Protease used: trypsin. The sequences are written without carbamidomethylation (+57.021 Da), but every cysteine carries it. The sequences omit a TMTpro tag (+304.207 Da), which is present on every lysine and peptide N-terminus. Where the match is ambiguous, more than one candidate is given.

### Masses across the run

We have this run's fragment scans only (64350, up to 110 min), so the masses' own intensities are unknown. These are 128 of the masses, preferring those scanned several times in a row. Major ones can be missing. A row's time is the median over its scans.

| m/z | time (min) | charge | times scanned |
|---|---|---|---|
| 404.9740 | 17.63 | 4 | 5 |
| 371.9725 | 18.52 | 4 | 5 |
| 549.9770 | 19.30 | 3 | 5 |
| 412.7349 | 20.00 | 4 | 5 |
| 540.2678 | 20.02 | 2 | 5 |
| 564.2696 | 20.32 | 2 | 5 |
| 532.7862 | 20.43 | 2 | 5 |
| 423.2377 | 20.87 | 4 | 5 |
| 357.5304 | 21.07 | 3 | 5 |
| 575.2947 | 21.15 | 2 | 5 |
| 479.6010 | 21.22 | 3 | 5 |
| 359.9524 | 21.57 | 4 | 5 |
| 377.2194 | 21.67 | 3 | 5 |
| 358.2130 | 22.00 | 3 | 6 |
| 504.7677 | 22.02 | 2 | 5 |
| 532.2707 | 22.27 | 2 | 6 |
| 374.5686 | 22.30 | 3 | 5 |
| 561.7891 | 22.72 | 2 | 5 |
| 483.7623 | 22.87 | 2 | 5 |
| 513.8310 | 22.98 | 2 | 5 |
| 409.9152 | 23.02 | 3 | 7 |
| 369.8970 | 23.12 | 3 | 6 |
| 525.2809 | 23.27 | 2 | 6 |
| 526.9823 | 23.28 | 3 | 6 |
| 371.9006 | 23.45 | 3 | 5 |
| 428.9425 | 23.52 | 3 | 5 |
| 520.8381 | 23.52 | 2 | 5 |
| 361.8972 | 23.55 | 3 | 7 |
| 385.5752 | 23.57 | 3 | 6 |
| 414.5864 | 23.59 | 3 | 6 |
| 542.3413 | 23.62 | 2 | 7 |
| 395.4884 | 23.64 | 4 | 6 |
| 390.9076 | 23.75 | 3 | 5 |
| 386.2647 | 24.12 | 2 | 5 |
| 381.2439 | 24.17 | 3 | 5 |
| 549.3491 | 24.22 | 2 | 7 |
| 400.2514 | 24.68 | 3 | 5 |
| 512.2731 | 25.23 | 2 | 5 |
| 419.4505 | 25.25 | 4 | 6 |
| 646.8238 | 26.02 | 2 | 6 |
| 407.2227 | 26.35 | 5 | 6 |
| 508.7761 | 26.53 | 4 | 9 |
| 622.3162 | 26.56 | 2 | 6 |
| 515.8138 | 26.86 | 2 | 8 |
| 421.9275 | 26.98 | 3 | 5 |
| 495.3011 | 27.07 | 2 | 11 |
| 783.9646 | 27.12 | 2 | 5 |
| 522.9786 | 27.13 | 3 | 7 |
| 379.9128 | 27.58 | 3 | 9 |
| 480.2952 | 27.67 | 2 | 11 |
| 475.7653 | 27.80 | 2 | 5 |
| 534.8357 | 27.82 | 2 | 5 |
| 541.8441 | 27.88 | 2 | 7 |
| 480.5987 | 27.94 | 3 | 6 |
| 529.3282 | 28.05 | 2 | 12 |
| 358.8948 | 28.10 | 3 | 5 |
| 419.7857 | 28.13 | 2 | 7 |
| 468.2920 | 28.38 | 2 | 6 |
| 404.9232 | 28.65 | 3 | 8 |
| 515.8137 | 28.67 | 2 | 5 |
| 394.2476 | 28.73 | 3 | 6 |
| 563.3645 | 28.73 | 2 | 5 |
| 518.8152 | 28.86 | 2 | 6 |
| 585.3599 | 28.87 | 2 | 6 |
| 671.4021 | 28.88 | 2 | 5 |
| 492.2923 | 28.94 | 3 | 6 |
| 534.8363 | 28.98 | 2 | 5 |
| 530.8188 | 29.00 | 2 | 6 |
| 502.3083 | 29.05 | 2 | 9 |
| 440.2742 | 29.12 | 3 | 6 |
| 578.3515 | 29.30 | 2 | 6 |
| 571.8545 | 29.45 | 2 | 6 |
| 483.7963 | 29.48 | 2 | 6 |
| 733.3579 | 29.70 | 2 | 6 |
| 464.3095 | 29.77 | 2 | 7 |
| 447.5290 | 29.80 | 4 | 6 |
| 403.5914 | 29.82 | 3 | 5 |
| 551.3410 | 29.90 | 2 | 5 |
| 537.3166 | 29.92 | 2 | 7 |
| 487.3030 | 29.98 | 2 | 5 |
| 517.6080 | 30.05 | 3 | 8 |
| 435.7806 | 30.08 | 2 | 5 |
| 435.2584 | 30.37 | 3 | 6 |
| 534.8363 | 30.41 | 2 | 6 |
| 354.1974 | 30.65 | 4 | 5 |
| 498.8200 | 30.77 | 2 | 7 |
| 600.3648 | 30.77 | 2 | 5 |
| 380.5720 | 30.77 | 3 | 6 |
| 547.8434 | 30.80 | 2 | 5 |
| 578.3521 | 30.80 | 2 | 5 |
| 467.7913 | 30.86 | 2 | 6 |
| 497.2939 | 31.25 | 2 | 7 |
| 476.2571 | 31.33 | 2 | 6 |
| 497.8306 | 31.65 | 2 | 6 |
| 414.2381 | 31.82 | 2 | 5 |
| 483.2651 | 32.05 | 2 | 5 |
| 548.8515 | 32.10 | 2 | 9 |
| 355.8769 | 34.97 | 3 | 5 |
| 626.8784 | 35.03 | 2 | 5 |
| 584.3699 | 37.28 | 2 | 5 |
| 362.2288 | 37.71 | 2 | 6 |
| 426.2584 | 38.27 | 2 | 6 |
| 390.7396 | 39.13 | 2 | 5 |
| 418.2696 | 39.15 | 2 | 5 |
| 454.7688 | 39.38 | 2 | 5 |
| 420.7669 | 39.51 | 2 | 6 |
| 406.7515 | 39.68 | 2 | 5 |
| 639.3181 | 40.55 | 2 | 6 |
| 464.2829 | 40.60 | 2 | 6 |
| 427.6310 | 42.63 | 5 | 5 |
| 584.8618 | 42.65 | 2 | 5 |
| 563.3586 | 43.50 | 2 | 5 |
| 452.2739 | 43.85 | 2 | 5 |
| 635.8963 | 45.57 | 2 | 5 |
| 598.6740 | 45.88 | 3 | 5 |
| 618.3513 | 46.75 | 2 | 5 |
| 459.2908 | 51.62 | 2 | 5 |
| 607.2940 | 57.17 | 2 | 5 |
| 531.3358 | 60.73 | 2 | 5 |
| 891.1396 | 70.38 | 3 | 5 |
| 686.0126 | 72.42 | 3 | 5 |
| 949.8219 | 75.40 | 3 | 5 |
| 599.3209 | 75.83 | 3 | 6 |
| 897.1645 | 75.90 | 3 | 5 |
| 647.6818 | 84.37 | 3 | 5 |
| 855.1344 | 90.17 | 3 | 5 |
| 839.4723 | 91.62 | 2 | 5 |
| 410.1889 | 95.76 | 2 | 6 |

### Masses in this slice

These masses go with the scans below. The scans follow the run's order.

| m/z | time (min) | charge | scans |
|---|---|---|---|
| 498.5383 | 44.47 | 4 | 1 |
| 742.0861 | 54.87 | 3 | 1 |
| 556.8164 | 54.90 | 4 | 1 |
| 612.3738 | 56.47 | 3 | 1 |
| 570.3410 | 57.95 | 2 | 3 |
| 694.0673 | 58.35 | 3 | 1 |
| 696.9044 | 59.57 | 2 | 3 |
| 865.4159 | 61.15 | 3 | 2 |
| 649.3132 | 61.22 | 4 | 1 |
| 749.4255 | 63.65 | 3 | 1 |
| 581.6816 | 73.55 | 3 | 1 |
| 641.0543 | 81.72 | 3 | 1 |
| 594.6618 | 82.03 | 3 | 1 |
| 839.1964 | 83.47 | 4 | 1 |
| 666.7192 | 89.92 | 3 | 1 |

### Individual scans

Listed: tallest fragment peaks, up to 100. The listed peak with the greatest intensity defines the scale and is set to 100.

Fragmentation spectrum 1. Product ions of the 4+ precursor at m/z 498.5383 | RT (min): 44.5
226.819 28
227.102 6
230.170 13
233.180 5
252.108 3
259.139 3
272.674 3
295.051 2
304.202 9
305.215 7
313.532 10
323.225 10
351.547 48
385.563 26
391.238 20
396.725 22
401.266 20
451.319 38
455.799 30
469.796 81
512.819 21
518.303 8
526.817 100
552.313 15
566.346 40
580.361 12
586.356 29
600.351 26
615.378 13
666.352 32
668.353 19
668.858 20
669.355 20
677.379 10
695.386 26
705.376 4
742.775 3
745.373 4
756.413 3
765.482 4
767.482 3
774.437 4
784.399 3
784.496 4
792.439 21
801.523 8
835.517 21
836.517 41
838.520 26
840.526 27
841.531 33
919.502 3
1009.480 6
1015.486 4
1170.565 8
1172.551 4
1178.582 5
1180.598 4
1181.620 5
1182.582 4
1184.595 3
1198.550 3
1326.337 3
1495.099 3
Fragment ions:
m/z 451.319: y1
m/z 566.346: y2
m/z 695.386: y3
m/z 792.439: y4
m/z 396.725: y4++
m/z 801.523: b4
m/z 401.266: b4++
m/z 469.796: b5++
m/z 313.532: b5+++
m/z 526.817: b6++
m/z 351.547: b6+++
m/z 600.351: b7++
m/z 677.379: y3-H2O
m/z 774.437: y4-H2O
m/z 784.496: b4-NH3
m/z 518.303: b6-NH3++
m/z 227.102: int. PE
m/z 252.108: int. HN
m/z 305.215: whole tag
Rank 1: RVIQHNFPEDK - very strong

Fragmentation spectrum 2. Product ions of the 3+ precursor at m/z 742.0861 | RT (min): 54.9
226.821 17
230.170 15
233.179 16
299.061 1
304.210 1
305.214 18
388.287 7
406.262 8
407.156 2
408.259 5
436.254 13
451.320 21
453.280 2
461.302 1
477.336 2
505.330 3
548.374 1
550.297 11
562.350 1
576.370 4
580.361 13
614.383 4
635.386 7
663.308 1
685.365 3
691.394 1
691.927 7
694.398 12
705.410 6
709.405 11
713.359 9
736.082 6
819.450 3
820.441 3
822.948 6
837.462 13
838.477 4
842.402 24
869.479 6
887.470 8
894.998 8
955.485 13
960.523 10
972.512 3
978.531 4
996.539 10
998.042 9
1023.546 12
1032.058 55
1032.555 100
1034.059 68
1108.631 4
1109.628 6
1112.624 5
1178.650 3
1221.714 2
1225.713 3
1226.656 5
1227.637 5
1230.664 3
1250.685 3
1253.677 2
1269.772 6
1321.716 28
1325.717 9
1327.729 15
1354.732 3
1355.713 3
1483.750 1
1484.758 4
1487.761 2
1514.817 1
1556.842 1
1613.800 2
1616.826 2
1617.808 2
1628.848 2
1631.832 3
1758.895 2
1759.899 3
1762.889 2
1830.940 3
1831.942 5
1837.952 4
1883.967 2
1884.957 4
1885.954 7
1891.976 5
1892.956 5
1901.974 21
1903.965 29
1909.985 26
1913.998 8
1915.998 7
Fragment ions:
m/z 451.320: y1
m/z 580.361: y2
m/z 709.405: y3
m/z 837.462: y4
m/z 1269.772: y5
m/z 635.386: y5++
m/z 691.927: y6++
m/z 894.998: y9++
m/z 436.254: b1
m/z 550.297: b2
m/z 713.359: b3
m/z 842.402: b4
m/z 955.485: b5
m/z 694.398: b6++
m/z 822.948: b8++
m/z 887.470: b9++
m/z 562.350: y2-H2O
m/z 691.394: y3-H2O
m/z 819.450: y4-H2O
m/z 820.441: y4-NH3
m/z 408.259: a1
m/z 685.365: a3
m/z 736.082: prec-H2O+++
m/z 1112.624: prec++
m/z 407.156: int. NYE
m/z 305.214: whole tag
Rank 1: MNYEIKQEEK - very strong

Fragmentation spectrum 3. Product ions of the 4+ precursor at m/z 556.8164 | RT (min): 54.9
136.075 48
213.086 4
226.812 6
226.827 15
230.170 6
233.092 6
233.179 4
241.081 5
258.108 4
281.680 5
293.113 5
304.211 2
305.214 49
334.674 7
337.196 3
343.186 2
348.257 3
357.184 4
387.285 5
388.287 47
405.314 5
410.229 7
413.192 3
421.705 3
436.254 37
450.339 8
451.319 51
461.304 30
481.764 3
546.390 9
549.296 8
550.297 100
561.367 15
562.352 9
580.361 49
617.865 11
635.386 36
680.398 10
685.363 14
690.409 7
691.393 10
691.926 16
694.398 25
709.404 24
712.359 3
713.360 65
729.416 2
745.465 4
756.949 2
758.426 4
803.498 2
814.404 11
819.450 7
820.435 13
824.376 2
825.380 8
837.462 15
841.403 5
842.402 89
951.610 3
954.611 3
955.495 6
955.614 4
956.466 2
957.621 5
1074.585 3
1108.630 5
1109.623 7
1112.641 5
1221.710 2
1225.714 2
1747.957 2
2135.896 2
The same neutral mass as scan 2, in a different charge state and at about the same time. Shared peaks include that scan's b5, b6++, y1, y2, y3, y4, y5++ and y6++.
Fragment ions:
m/z 451.319: y1
m/z 580.361: y2
m/z 709.404: y3
m/z 837.462: y4
m/z 635.386: y5++
m/z 691.926: y6++
m/z 436.254: b1
m/z 550.297: b2
m/z 713.360: b3
m/z 842.402: b4
m/z 955.495: b5
m/z 694.398: b6++
m/z 758.426: b7++
m/z 562.352: y2-H2O
m/z 281.680: y2-H2O++
m/z 691.393: y3-H2O
m/z 819.450: y4-H2O
m/z 820.435: y4-NH3
m/z 410.229: y4-H2O++
m/z 825.380: b4-NH3
m/z 685.363: a3
m/z 814.404: a4
m/z 258.108: int. QE
m/z 293.113: int. YE
m/z 546.390: int. IK
m/z 561.367: int. KQ
m/z 690.409: int. KQE
m/z 803.498: int. EIKQ
m/z 136.075: imm Y
m/z 305.214: whole tag
Rank 1: MNYEIKQEEK - very strong

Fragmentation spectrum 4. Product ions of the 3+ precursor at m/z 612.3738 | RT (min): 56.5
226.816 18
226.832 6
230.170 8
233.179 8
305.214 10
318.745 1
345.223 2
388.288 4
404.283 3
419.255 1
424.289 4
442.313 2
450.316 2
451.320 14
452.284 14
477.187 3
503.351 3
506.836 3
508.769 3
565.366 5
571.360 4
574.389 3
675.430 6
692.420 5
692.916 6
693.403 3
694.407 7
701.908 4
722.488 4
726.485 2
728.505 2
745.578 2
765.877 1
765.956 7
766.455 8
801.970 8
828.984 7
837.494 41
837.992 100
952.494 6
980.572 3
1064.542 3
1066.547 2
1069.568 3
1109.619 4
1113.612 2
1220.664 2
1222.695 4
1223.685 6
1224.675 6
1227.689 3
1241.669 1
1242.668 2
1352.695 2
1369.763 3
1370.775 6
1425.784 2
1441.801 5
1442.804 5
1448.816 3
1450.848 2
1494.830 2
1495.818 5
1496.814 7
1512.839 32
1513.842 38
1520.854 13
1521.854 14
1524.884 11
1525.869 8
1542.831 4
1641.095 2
Fragment ions:
m/z 451.320: y1
m/z 442.313: y2++
m/z 506.836: y3++
m/z 571.360: y4++
m/z 692.420: y6++
m/z 452.284: b1
m/z 565.366: b2
m/z 694.407: b3
m/z 952.494: b5
m/z 424.289: a1
m/z 305.214: whole tag
m/z 692.916: y6++ 13C
Rank 1: FIEEEKK - strong

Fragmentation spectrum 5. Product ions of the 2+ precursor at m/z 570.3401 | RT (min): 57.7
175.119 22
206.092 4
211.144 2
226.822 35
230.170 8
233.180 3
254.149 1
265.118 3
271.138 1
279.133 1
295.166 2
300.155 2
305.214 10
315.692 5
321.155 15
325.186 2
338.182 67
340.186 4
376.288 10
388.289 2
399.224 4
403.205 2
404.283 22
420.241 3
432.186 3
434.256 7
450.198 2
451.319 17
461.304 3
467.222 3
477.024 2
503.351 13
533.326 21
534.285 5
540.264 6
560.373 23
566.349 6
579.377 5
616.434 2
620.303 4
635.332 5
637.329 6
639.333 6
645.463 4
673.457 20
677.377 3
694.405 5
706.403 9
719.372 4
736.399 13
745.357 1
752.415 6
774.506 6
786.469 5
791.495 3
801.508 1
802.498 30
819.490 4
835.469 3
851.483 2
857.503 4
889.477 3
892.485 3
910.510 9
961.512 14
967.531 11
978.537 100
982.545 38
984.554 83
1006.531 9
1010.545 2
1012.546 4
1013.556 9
Fragment ions:
m/z 175.119: y1
m/z 338.182: y2
m/z 467.222: y3
m/z 637.329: y5
m/z 736.399: y6
m/z 404.283: b1
m/z 503.351: b2
m/z 560.373: b3
m/z 673.457: b4
m/z 802.498: b5
m/z 321.155: y2-NH3
m/z 450.198: y3-NH3
m/z 620.303: y5-NH3
m/z 719.372: y6-NH3
m/z 376.288: a1
m/z 645.463: a4
m/z 774.506: a5
m/z 300.155: int. GLE
m/z 399.224: int. VGLE
m/z 305.214: whole tag
Rank 1: VVGLEYR - very strong
Likely interfering peptide: EVPVGAVLVHNNR (3+), giving y3 403.205, b2 533.326, y4 540.264, y5 639.333, y6 752.415, b5 786.469, y7 851.483, b6 857.503

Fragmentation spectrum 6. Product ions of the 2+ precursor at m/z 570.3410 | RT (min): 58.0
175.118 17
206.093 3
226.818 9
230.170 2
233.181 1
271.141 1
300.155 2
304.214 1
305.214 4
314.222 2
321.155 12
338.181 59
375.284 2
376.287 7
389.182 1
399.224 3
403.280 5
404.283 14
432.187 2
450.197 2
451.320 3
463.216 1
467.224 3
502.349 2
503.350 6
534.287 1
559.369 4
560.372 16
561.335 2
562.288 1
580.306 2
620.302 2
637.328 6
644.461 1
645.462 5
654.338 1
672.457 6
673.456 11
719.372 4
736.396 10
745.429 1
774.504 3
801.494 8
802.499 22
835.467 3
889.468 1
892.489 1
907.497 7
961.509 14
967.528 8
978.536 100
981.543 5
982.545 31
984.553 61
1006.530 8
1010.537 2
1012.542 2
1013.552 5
The same precursor as scan 5 and at about the same time. Shared peaks include scan 5's b3, b4, b5, y1, y2, y3, y5 and y6.
Fragment ions:
m/z 175.118: y1
m/z 338.181: y2
m/z 467.224: y3
m/z 580.306: y4
m/z 637.328: y5
m/z 736.396: y6
m/z 404.283: b1
m/z 503.350: b2
m/z 560.372: b3
m/z 673.456: b4
m/z 802.499: b5
m/z 321.155: y2-NH3
m/z 450.197: y3-NH3
m/z 620.302: y5-NH3
m/z 719.372: y6-NH3
m/z 376.287: a1
m/z 645.462: a4
m/z 774.504: a5
m/z 561.335: prec-H2O++
m/z 300.155: int. GLE
m/z 399.224: int. VGLE
m/z 463.216: int. GLEY
m/z 305.214: whole tag
Rank 1: VVGLEYR - very strong

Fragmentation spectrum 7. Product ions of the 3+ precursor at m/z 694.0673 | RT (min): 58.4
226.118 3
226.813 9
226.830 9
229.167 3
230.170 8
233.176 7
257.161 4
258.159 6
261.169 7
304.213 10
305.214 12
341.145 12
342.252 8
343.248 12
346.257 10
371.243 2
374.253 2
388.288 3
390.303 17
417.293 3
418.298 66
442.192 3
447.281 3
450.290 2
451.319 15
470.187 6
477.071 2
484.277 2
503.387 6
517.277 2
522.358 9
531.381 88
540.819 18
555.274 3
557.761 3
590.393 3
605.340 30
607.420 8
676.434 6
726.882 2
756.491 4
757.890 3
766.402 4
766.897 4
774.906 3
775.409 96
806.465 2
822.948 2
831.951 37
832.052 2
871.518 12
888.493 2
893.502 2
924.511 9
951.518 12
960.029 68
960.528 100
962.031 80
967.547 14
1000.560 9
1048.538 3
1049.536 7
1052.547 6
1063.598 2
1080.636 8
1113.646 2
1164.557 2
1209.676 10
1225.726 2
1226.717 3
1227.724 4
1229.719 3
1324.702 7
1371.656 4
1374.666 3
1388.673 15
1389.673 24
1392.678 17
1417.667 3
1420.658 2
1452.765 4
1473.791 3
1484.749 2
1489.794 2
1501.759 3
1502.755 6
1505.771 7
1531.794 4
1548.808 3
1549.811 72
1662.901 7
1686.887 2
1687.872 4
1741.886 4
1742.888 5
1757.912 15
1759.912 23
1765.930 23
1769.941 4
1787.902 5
Fragment ions:
m/z 607.420: y2
m/z 304.213: y2++
m/z 967.547: y6
m/z 484.277: y6++
m/z 1080.636: y7
m/z 540.819: y7++
m/z 1209.676: y8
m/z 605.340: y8++
m/z 1324.702: y9
m/z 1452.765: y10
m/z 726.882: y10++
m/z 1549.811: y11
m/z 775.409: y11++
m/z 517.277: y11+++
m/z 1662.901: y12
m/z 831.951: y12++
m/z 418.298: b1
m/z 531.381: b2
m/z 756.491: b4
m/z 871.518: b5
m/z 1000.560: b6
m/z 1113.646: b7
m/z 590.393: y2-NH3
m/z 806.465: y4-NH3
m/z 893.502: y5-NH3
m/z 1063.598: y7-NH3
m/z 1531.794: y11-H2O
m/z 766.402: y11-H2O++
m/z 766.897: y11-NH3++
m/z 822.948: y12-H2O++
m/z 390.303: a1
m/z 503.387: a2
m/z 226.118: int. PQ
m/z 341.145: int. PQD
m/z 470.187: int. PQDE
m/z 305.214: whole tag
Rank 1: IIPQDELGSSEKR - very strong

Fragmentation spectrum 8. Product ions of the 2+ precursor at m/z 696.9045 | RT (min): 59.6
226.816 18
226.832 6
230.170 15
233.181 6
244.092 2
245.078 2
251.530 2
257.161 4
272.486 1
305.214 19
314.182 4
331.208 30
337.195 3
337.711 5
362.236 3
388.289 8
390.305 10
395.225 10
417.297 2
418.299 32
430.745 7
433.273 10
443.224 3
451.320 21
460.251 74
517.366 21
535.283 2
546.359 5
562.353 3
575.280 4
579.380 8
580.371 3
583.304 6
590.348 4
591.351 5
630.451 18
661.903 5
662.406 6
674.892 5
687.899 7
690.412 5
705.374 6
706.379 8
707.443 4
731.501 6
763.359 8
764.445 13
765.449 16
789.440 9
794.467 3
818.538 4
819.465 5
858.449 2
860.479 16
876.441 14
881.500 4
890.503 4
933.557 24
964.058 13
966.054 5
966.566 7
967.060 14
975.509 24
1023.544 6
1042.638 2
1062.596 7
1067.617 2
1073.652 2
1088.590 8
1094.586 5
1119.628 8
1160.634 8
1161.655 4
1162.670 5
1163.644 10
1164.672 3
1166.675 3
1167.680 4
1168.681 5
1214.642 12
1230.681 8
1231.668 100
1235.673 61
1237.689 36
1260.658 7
Fragment ions:
m/z 331.208: y3
m/z 460.251: y4
m/z 575.280: y5
m/z 763.359: y7
m/z 876.441: y8
m/z 975.509: y9
m/z 418.299: b1
m/z 517.366: b2
m/z 630.451: b3
m/z 731.501: b4
m/z 818.538: b5
m/z 933.557: b6
m/z 1062.596: b7
m/z 1119.628: b8
m/z 257.161: y2-NH3
m/z 314.182: y3-NH3
m/z 443.224: y4-NH3
m/z 390.305: a1
m/z 687.899: prec-H2O++
m/z 305.214: whole tag
Rank 1: LVITSDEGVR - very strong

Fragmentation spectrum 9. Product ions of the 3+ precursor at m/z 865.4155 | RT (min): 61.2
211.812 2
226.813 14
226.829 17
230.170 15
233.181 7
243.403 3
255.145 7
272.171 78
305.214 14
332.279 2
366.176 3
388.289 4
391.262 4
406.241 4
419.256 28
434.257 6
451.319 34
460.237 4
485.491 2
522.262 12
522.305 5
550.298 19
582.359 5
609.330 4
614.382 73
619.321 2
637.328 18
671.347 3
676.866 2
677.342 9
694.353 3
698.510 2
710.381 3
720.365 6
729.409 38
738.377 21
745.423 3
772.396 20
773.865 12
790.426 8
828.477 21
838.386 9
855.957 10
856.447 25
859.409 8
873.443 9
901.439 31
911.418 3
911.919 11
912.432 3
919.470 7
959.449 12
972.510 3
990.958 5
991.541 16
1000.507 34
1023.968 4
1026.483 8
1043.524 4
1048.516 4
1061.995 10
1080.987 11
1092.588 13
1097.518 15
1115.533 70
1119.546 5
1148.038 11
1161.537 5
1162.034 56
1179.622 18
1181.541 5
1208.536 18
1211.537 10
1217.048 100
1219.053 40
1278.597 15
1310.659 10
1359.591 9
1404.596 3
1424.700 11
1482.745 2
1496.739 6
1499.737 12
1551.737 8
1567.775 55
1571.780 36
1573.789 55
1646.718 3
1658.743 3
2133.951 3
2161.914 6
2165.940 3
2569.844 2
Fragment ions:
m/z 272.171: y2
m/z 671.347: y7
m/z 772.396: y8
m/z 1043.524: y10
m/z 522.262: y10++
m/z 773.865: y15++
m/z 838.386: y16++
m/z 959.449: y18++
m/z 1023.968: y19++
m/z 1080.987: y20++
m/z 434.257: b1
m/z 677.342: b3
m/z 790.426: b4
m/z 919.470: b5
m/z 1048.516: b6
m/z 1119.546: b7
m/z 911.919: b13++
m/z 990.958: b15++
m/z 1026.483: b16++
m/z 1061.995: b17++
m/z 1097.518: b18++
m/z 1162.034: b19++
m/z 255.145: y2-NH3
m/z 1359.591: y13-NH3
m/z 1658.743: y16-NH3
m/z 859.409: prec-H2O+++
m/z 305.214: whole tag
Rank 1: ENELEEAVMSDRDTGAAAEPR - very strong

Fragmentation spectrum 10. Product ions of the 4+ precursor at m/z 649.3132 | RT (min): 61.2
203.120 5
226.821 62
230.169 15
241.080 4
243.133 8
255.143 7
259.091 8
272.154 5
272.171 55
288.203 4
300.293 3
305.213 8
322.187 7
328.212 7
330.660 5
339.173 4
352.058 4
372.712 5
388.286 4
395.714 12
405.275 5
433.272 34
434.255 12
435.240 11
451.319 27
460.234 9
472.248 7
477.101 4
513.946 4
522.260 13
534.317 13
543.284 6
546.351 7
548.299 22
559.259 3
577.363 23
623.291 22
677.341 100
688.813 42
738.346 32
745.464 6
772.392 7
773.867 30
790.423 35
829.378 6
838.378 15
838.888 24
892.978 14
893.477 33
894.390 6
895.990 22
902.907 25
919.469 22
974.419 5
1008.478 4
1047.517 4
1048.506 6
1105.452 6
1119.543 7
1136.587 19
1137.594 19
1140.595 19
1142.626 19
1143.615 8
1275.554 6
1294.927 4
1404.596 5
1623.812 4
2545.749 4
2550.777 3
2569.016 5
The same neutral mass as scan 9, in a different charge state and at about the same time. Recurring here: that scan's b5, b6, b7, y2, y8, y10++, y15++ and y16++.
Fragment ions:
m/z 272.171: y2
m/z 472.248: y4
m/z 543.284: y5
m/z 772.392: y8
m/z 522.260: y10++
m/z 623.291: y12++
m/z 688.813: y13++
m/z 738.346: y14++
m/z 773.867: y15++
m/z 838.378: y16++
m/z 559.259: y16+++
m/z 902.907: y17++
m/z 434.255: b1
m/z 548.299: b2
m/z 677.341: b3
m/z 790.423: b4
m/z 919.469: b5
m/z 1048.506: b6
m/z 1119.543: b7
m/z 255.143: y2-NH3
m/z 829.378: y16-H2O++
m/z 894.390: y17-NH3++
m/z 241.080: int. EE-H2O
m/z 243.133: int. EL
m/z 259.091: int. EE
m/z 305.213: whole tag
Rank 1: ENELEEAVMSDRDTGAAAEPR - very strong

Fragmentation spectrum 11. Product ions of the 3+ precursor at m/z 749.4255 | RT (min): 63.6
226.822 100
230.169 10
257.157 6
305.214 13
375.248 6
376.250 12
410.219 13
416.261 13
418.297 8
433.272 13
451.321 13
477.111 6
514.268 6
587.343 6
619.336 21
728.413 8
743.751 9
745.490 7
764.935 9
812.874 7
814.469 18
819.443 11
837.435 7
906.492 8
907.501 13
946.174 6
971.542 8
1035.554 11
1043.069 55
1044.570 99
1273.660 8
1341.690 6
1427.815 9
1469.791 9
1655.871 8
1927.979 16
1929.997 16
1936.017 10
Fragment ions:
m/z 416.261: y4
m/z 1427.815: y10
m/z 764.935: y11++
m/z 814.469: y12++
m/z 907.501: y14++
m/z 433.272: b1
m/z 619.336: b3
m/z 743.751: prec-NH3+++
m/z 305.214: whole tag
Rank 1: QADVTSIYKSELGAR - strong

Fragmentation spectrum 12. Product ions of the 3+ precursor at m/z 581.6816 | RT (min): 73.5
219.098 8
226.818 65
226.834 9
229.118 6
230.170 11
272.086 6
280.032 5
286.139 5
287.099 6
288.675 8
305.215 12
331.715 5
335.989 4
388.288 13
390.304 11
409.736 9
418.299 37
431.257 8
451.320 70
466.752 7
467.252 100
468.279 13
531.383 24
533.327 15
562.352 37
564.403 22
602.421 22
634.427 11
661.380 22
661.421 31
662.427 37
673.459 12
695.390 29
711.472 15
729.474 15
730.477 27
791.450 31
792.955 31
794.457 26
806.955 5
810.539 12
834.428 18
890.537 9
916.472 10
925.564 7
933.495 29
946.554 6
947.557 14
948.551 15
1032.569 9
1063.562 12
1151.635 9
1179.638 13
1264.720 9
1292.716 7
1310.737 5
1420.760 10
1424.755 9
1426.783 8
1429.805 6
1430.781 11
Fragment ions:
m/z 451.320: y1
m/z 564.403: y2
m/z 711.472: y3
m/z 810.539: y4
m/z 925.564: y5
m/z 288.675: b2++
m/z 409.736: b4++
m/z 933.495: b5
m/z 467.252: b5++
m/z 1032.569: b6
m/z 1179.638: b7
m/z 1292.716: b8
m/z 1264.720: y8-H2O
m/z 916.472: b5-NH3
m/z 1151.635: a7
m/z 305.215: whole tag
Rank 1: RDLEDVFLK - very strong

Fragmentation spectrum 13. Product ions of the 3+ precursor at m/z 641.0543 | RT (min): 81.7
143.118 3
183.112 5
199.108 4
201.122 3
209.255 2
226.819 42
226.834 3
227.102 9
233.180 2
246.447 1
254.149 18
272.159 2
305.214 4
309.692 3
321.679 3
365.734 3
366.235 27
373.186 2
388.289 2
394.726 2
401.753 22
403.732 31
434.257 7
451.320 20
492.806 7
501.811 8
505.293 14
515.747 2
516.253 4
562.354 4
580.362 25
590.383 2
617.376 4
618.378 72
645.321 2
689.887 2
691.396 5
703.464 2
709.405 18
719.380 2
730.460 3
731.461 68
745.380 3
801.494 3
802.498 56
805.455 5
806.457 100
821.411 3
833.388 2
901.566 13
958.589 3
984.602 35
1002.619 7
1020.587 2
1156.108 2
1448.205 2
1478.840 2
Fragment ions:
m/z 451.320: y1
m/z 580.362: y2
m/z 709.405: y3
m/z 806.457: y4
m/z 403.732: y4++
m/z 1020.587: y6
m/z 434.257: b1
m/z 505.293: b2
m/z 618.378: b3
m/z 731.461: b4
m/z 802.498: b5
m/z 901.566: b6
m/z 1002.619: b7
m/z 562.354: y2-H2O
m/z 691.396: y3-H2O
m/z 394.726: y4-H2O++
m/z 984.602: b7-H2O
m/z 590.383: a3
m/z 703.464: a4
m/z 183.112: int. VT-H2O
m/z 199.108: int. PE-CO
m/z 201.122: int. VT
m/z 227.102: int. PE
m/z 254.149: int. AVT-H2O
m/z 272.159: int. AVT
m/z 305.214: whole tag
Rank 1: EALLAVTIPEEK - very strong

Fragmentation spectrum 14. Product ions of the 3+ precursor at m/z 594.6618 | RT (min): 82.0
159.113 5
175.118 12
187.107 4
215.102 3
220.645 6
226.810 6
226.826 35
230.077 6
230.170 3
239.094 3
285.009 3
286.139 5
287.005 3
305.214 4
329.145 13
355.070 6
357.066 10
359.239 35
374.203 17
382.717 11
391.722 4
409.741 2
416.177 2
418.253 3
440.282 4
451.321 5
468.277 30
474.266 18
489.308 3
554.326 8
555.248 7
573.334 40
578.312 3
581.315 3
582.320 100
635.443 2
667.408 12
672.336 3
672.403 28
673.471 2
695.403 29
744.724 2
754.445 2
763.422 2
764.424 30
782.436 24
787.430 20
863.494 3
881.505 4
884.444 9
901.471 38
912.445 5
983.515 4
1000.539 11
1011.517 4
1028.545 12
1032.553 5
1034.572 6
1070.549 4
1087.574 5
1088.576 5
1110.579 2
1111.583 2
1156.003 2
Fragment ions:
m/z 175.118: y1
m/z 359.239: y3
m/z 474.266: y4
m/z 573.334: y5
m/z 672.403: y6
m/z 787.430: y7
m/z 901.471: y8
m/z 1000.539: y9
m/z 1087.574: y10
m/z 468.277: b1
m/z 582.320: b2
m/z 695.403: b3
m/z 782.436: b4
m/z 881.505: b5
m/z 1110.579: b7
m/z 884.444: y8-NH3
m/z 983.515: y9-NH3
m/z 1070.549: y10-NH3
m/z 764.424: b4-H2O
m/z 863.494: b5-H2O
m/z 440.282: a1
m/z 554.326: a2
m/z 667.408: a3
m/z 754.445: a4
m/z 159.113: int. SV-CO
m/z 187.107: int. SV
m/z 215.102: int. DV
m/z 230.077: int. ND
m/z 286.139: int. VDA
m/z 329.145: int. VND
m/z 416.177: int. SVND
m/z 305.214: whole tag
m/z 1088.576: y10 13C
m/z 1111.583: b7 13C
Rank 1: YNISVNDVVDAIR - very strong

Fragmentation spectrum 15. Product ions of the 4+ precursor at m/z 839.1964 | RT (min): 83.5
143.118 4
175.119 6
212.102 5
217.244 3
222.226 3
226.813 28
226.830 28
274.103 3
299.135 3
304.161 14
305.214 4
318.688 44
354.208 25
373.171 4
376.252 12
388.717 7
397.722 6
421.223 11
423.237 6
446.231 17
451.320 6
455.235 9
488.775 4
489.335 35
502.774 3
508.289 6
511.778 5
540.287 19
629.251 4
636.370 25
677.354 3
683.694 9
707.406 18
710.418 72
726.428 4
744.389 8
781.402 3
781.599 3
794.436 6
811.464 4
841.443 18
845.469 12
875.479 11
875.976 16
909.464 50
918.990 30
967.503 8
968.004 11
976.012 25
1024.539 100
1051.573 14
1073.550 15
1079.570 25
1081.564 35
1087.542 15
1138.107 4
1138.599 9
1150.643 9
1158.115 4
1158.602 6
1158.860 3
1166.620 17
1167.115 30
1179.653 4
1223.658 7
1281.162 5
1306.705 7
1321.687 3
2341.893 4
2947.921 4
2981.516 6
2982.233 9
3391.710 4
Fragment ions:
m/z 175.119: y1
m/z 304.161: y2
m/z 744.389: y6
m/z 841.443: y7
m/z 421.223: y7++
m/z 1051.573: y9
m/z 1150.643: y10
m/z 710.418: y12++
m/z 875.479: y16++
m/z 918.990: y17++
m/z 976.012: y18++
m/z 1024.539: y19++
m/z 1081.564: y20++
m/z 1138.107: y21++
m/z 1166.620: y22++
m/z 376.252: b1
m/z 489.335: b2
m/z 636.370: b3
m/z 707.406: b4
m/z 794.436: b5
m/z 909.464: b6
m/z 1079.570: b8
m/z 1306.705: b10
m/z 967.503: y18-NH3++
m/z 845.469: b6-CH4SO
m/z 212.102: int. NP
m/z 274.103: int. ASD
m/z 299.135: int. PNS
m/z 373.171: int. SDLG
m/z 305.214: whole tag
m/z 875.976: y16++ 13C
m/z 968.004: y18-NH3++ 13C
m/z 1138.599: y21++ 13C
m/z 1167.115: y22++ 13C
Rank 1: AIM[+15.9949]ASDLGLNPNSAGSDIRVPLPPLTEER - very strong

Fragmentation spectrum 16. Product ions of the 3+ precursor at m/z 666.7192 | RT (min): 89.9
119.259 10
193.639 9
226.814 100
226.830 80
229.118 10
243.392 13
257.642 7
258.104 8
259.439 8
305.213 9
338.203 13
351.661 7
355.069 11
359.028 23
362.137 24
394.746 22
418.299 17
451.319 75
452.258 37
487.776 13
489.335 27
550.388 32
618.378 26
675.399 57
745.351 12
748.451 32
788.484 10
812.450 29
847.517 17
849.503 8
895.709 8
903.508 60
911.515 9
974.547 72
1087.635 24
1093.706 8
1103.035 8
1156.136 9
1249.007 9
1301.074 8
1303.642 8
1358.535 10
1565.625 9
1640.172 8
Fragment ions:
m/z 451.319: y1
m/z 550.388: y2
m/z 812.450: y4
m/z 911.515: y5
m/z 418.299: b1
m/z 489.335: b2
m/z 618.378: b3
m/z 675.399: b4
m/z 788.484: b5
m/z 903.508: b6
m/z 974.547: b7
m/z 1087.635: b8
m/z 748.451: y4-CH4SO
m/z 847.517: y5-CH4SO
m/z 229.118: int. LD
m/z 362.137: int. VM[+15.9949]D
m/z 305.213: whole tag
Rank 1: LAEGLDALVM[+15.9949]DVK - very strong

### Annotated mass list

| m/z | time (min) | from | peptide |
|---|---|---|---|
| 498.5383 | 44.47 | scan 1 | RVIQHNFPEDK |
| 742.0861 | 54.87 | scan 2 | MNYEIKQEEK |
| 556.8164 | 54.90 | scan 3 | MNYEIKQEEK |
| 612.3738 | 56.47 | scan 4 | FIEEEKK |
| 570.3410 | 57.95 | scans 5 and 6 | VVGLEYR |
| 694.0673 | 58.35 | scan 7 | IIPQDELGSSEKR |
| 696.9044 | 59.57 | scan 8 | LVITSDEGVR |
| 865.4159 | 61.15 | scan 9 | ENELEEAVMSDRDTGAAAEPR |
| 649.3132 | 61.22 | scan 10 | ENELEEAVMSDRDTGAAAEPR |
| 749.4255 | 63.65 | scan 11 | QADVTSIYKSELGAR |
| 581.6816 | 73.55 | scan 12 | RDLEDVFLK |
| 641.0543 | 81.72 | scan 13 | EALLAVTIPEEK |
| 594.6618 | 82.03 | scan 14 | YNISVNDVVDAIR |
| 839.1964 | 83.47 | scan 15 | AIM[+15.9949]ASDLGLNPNSAGSDIRVPLPPLTEER |
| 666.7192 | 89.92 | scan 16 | LAEGLDALVM[+15.9949]DVK |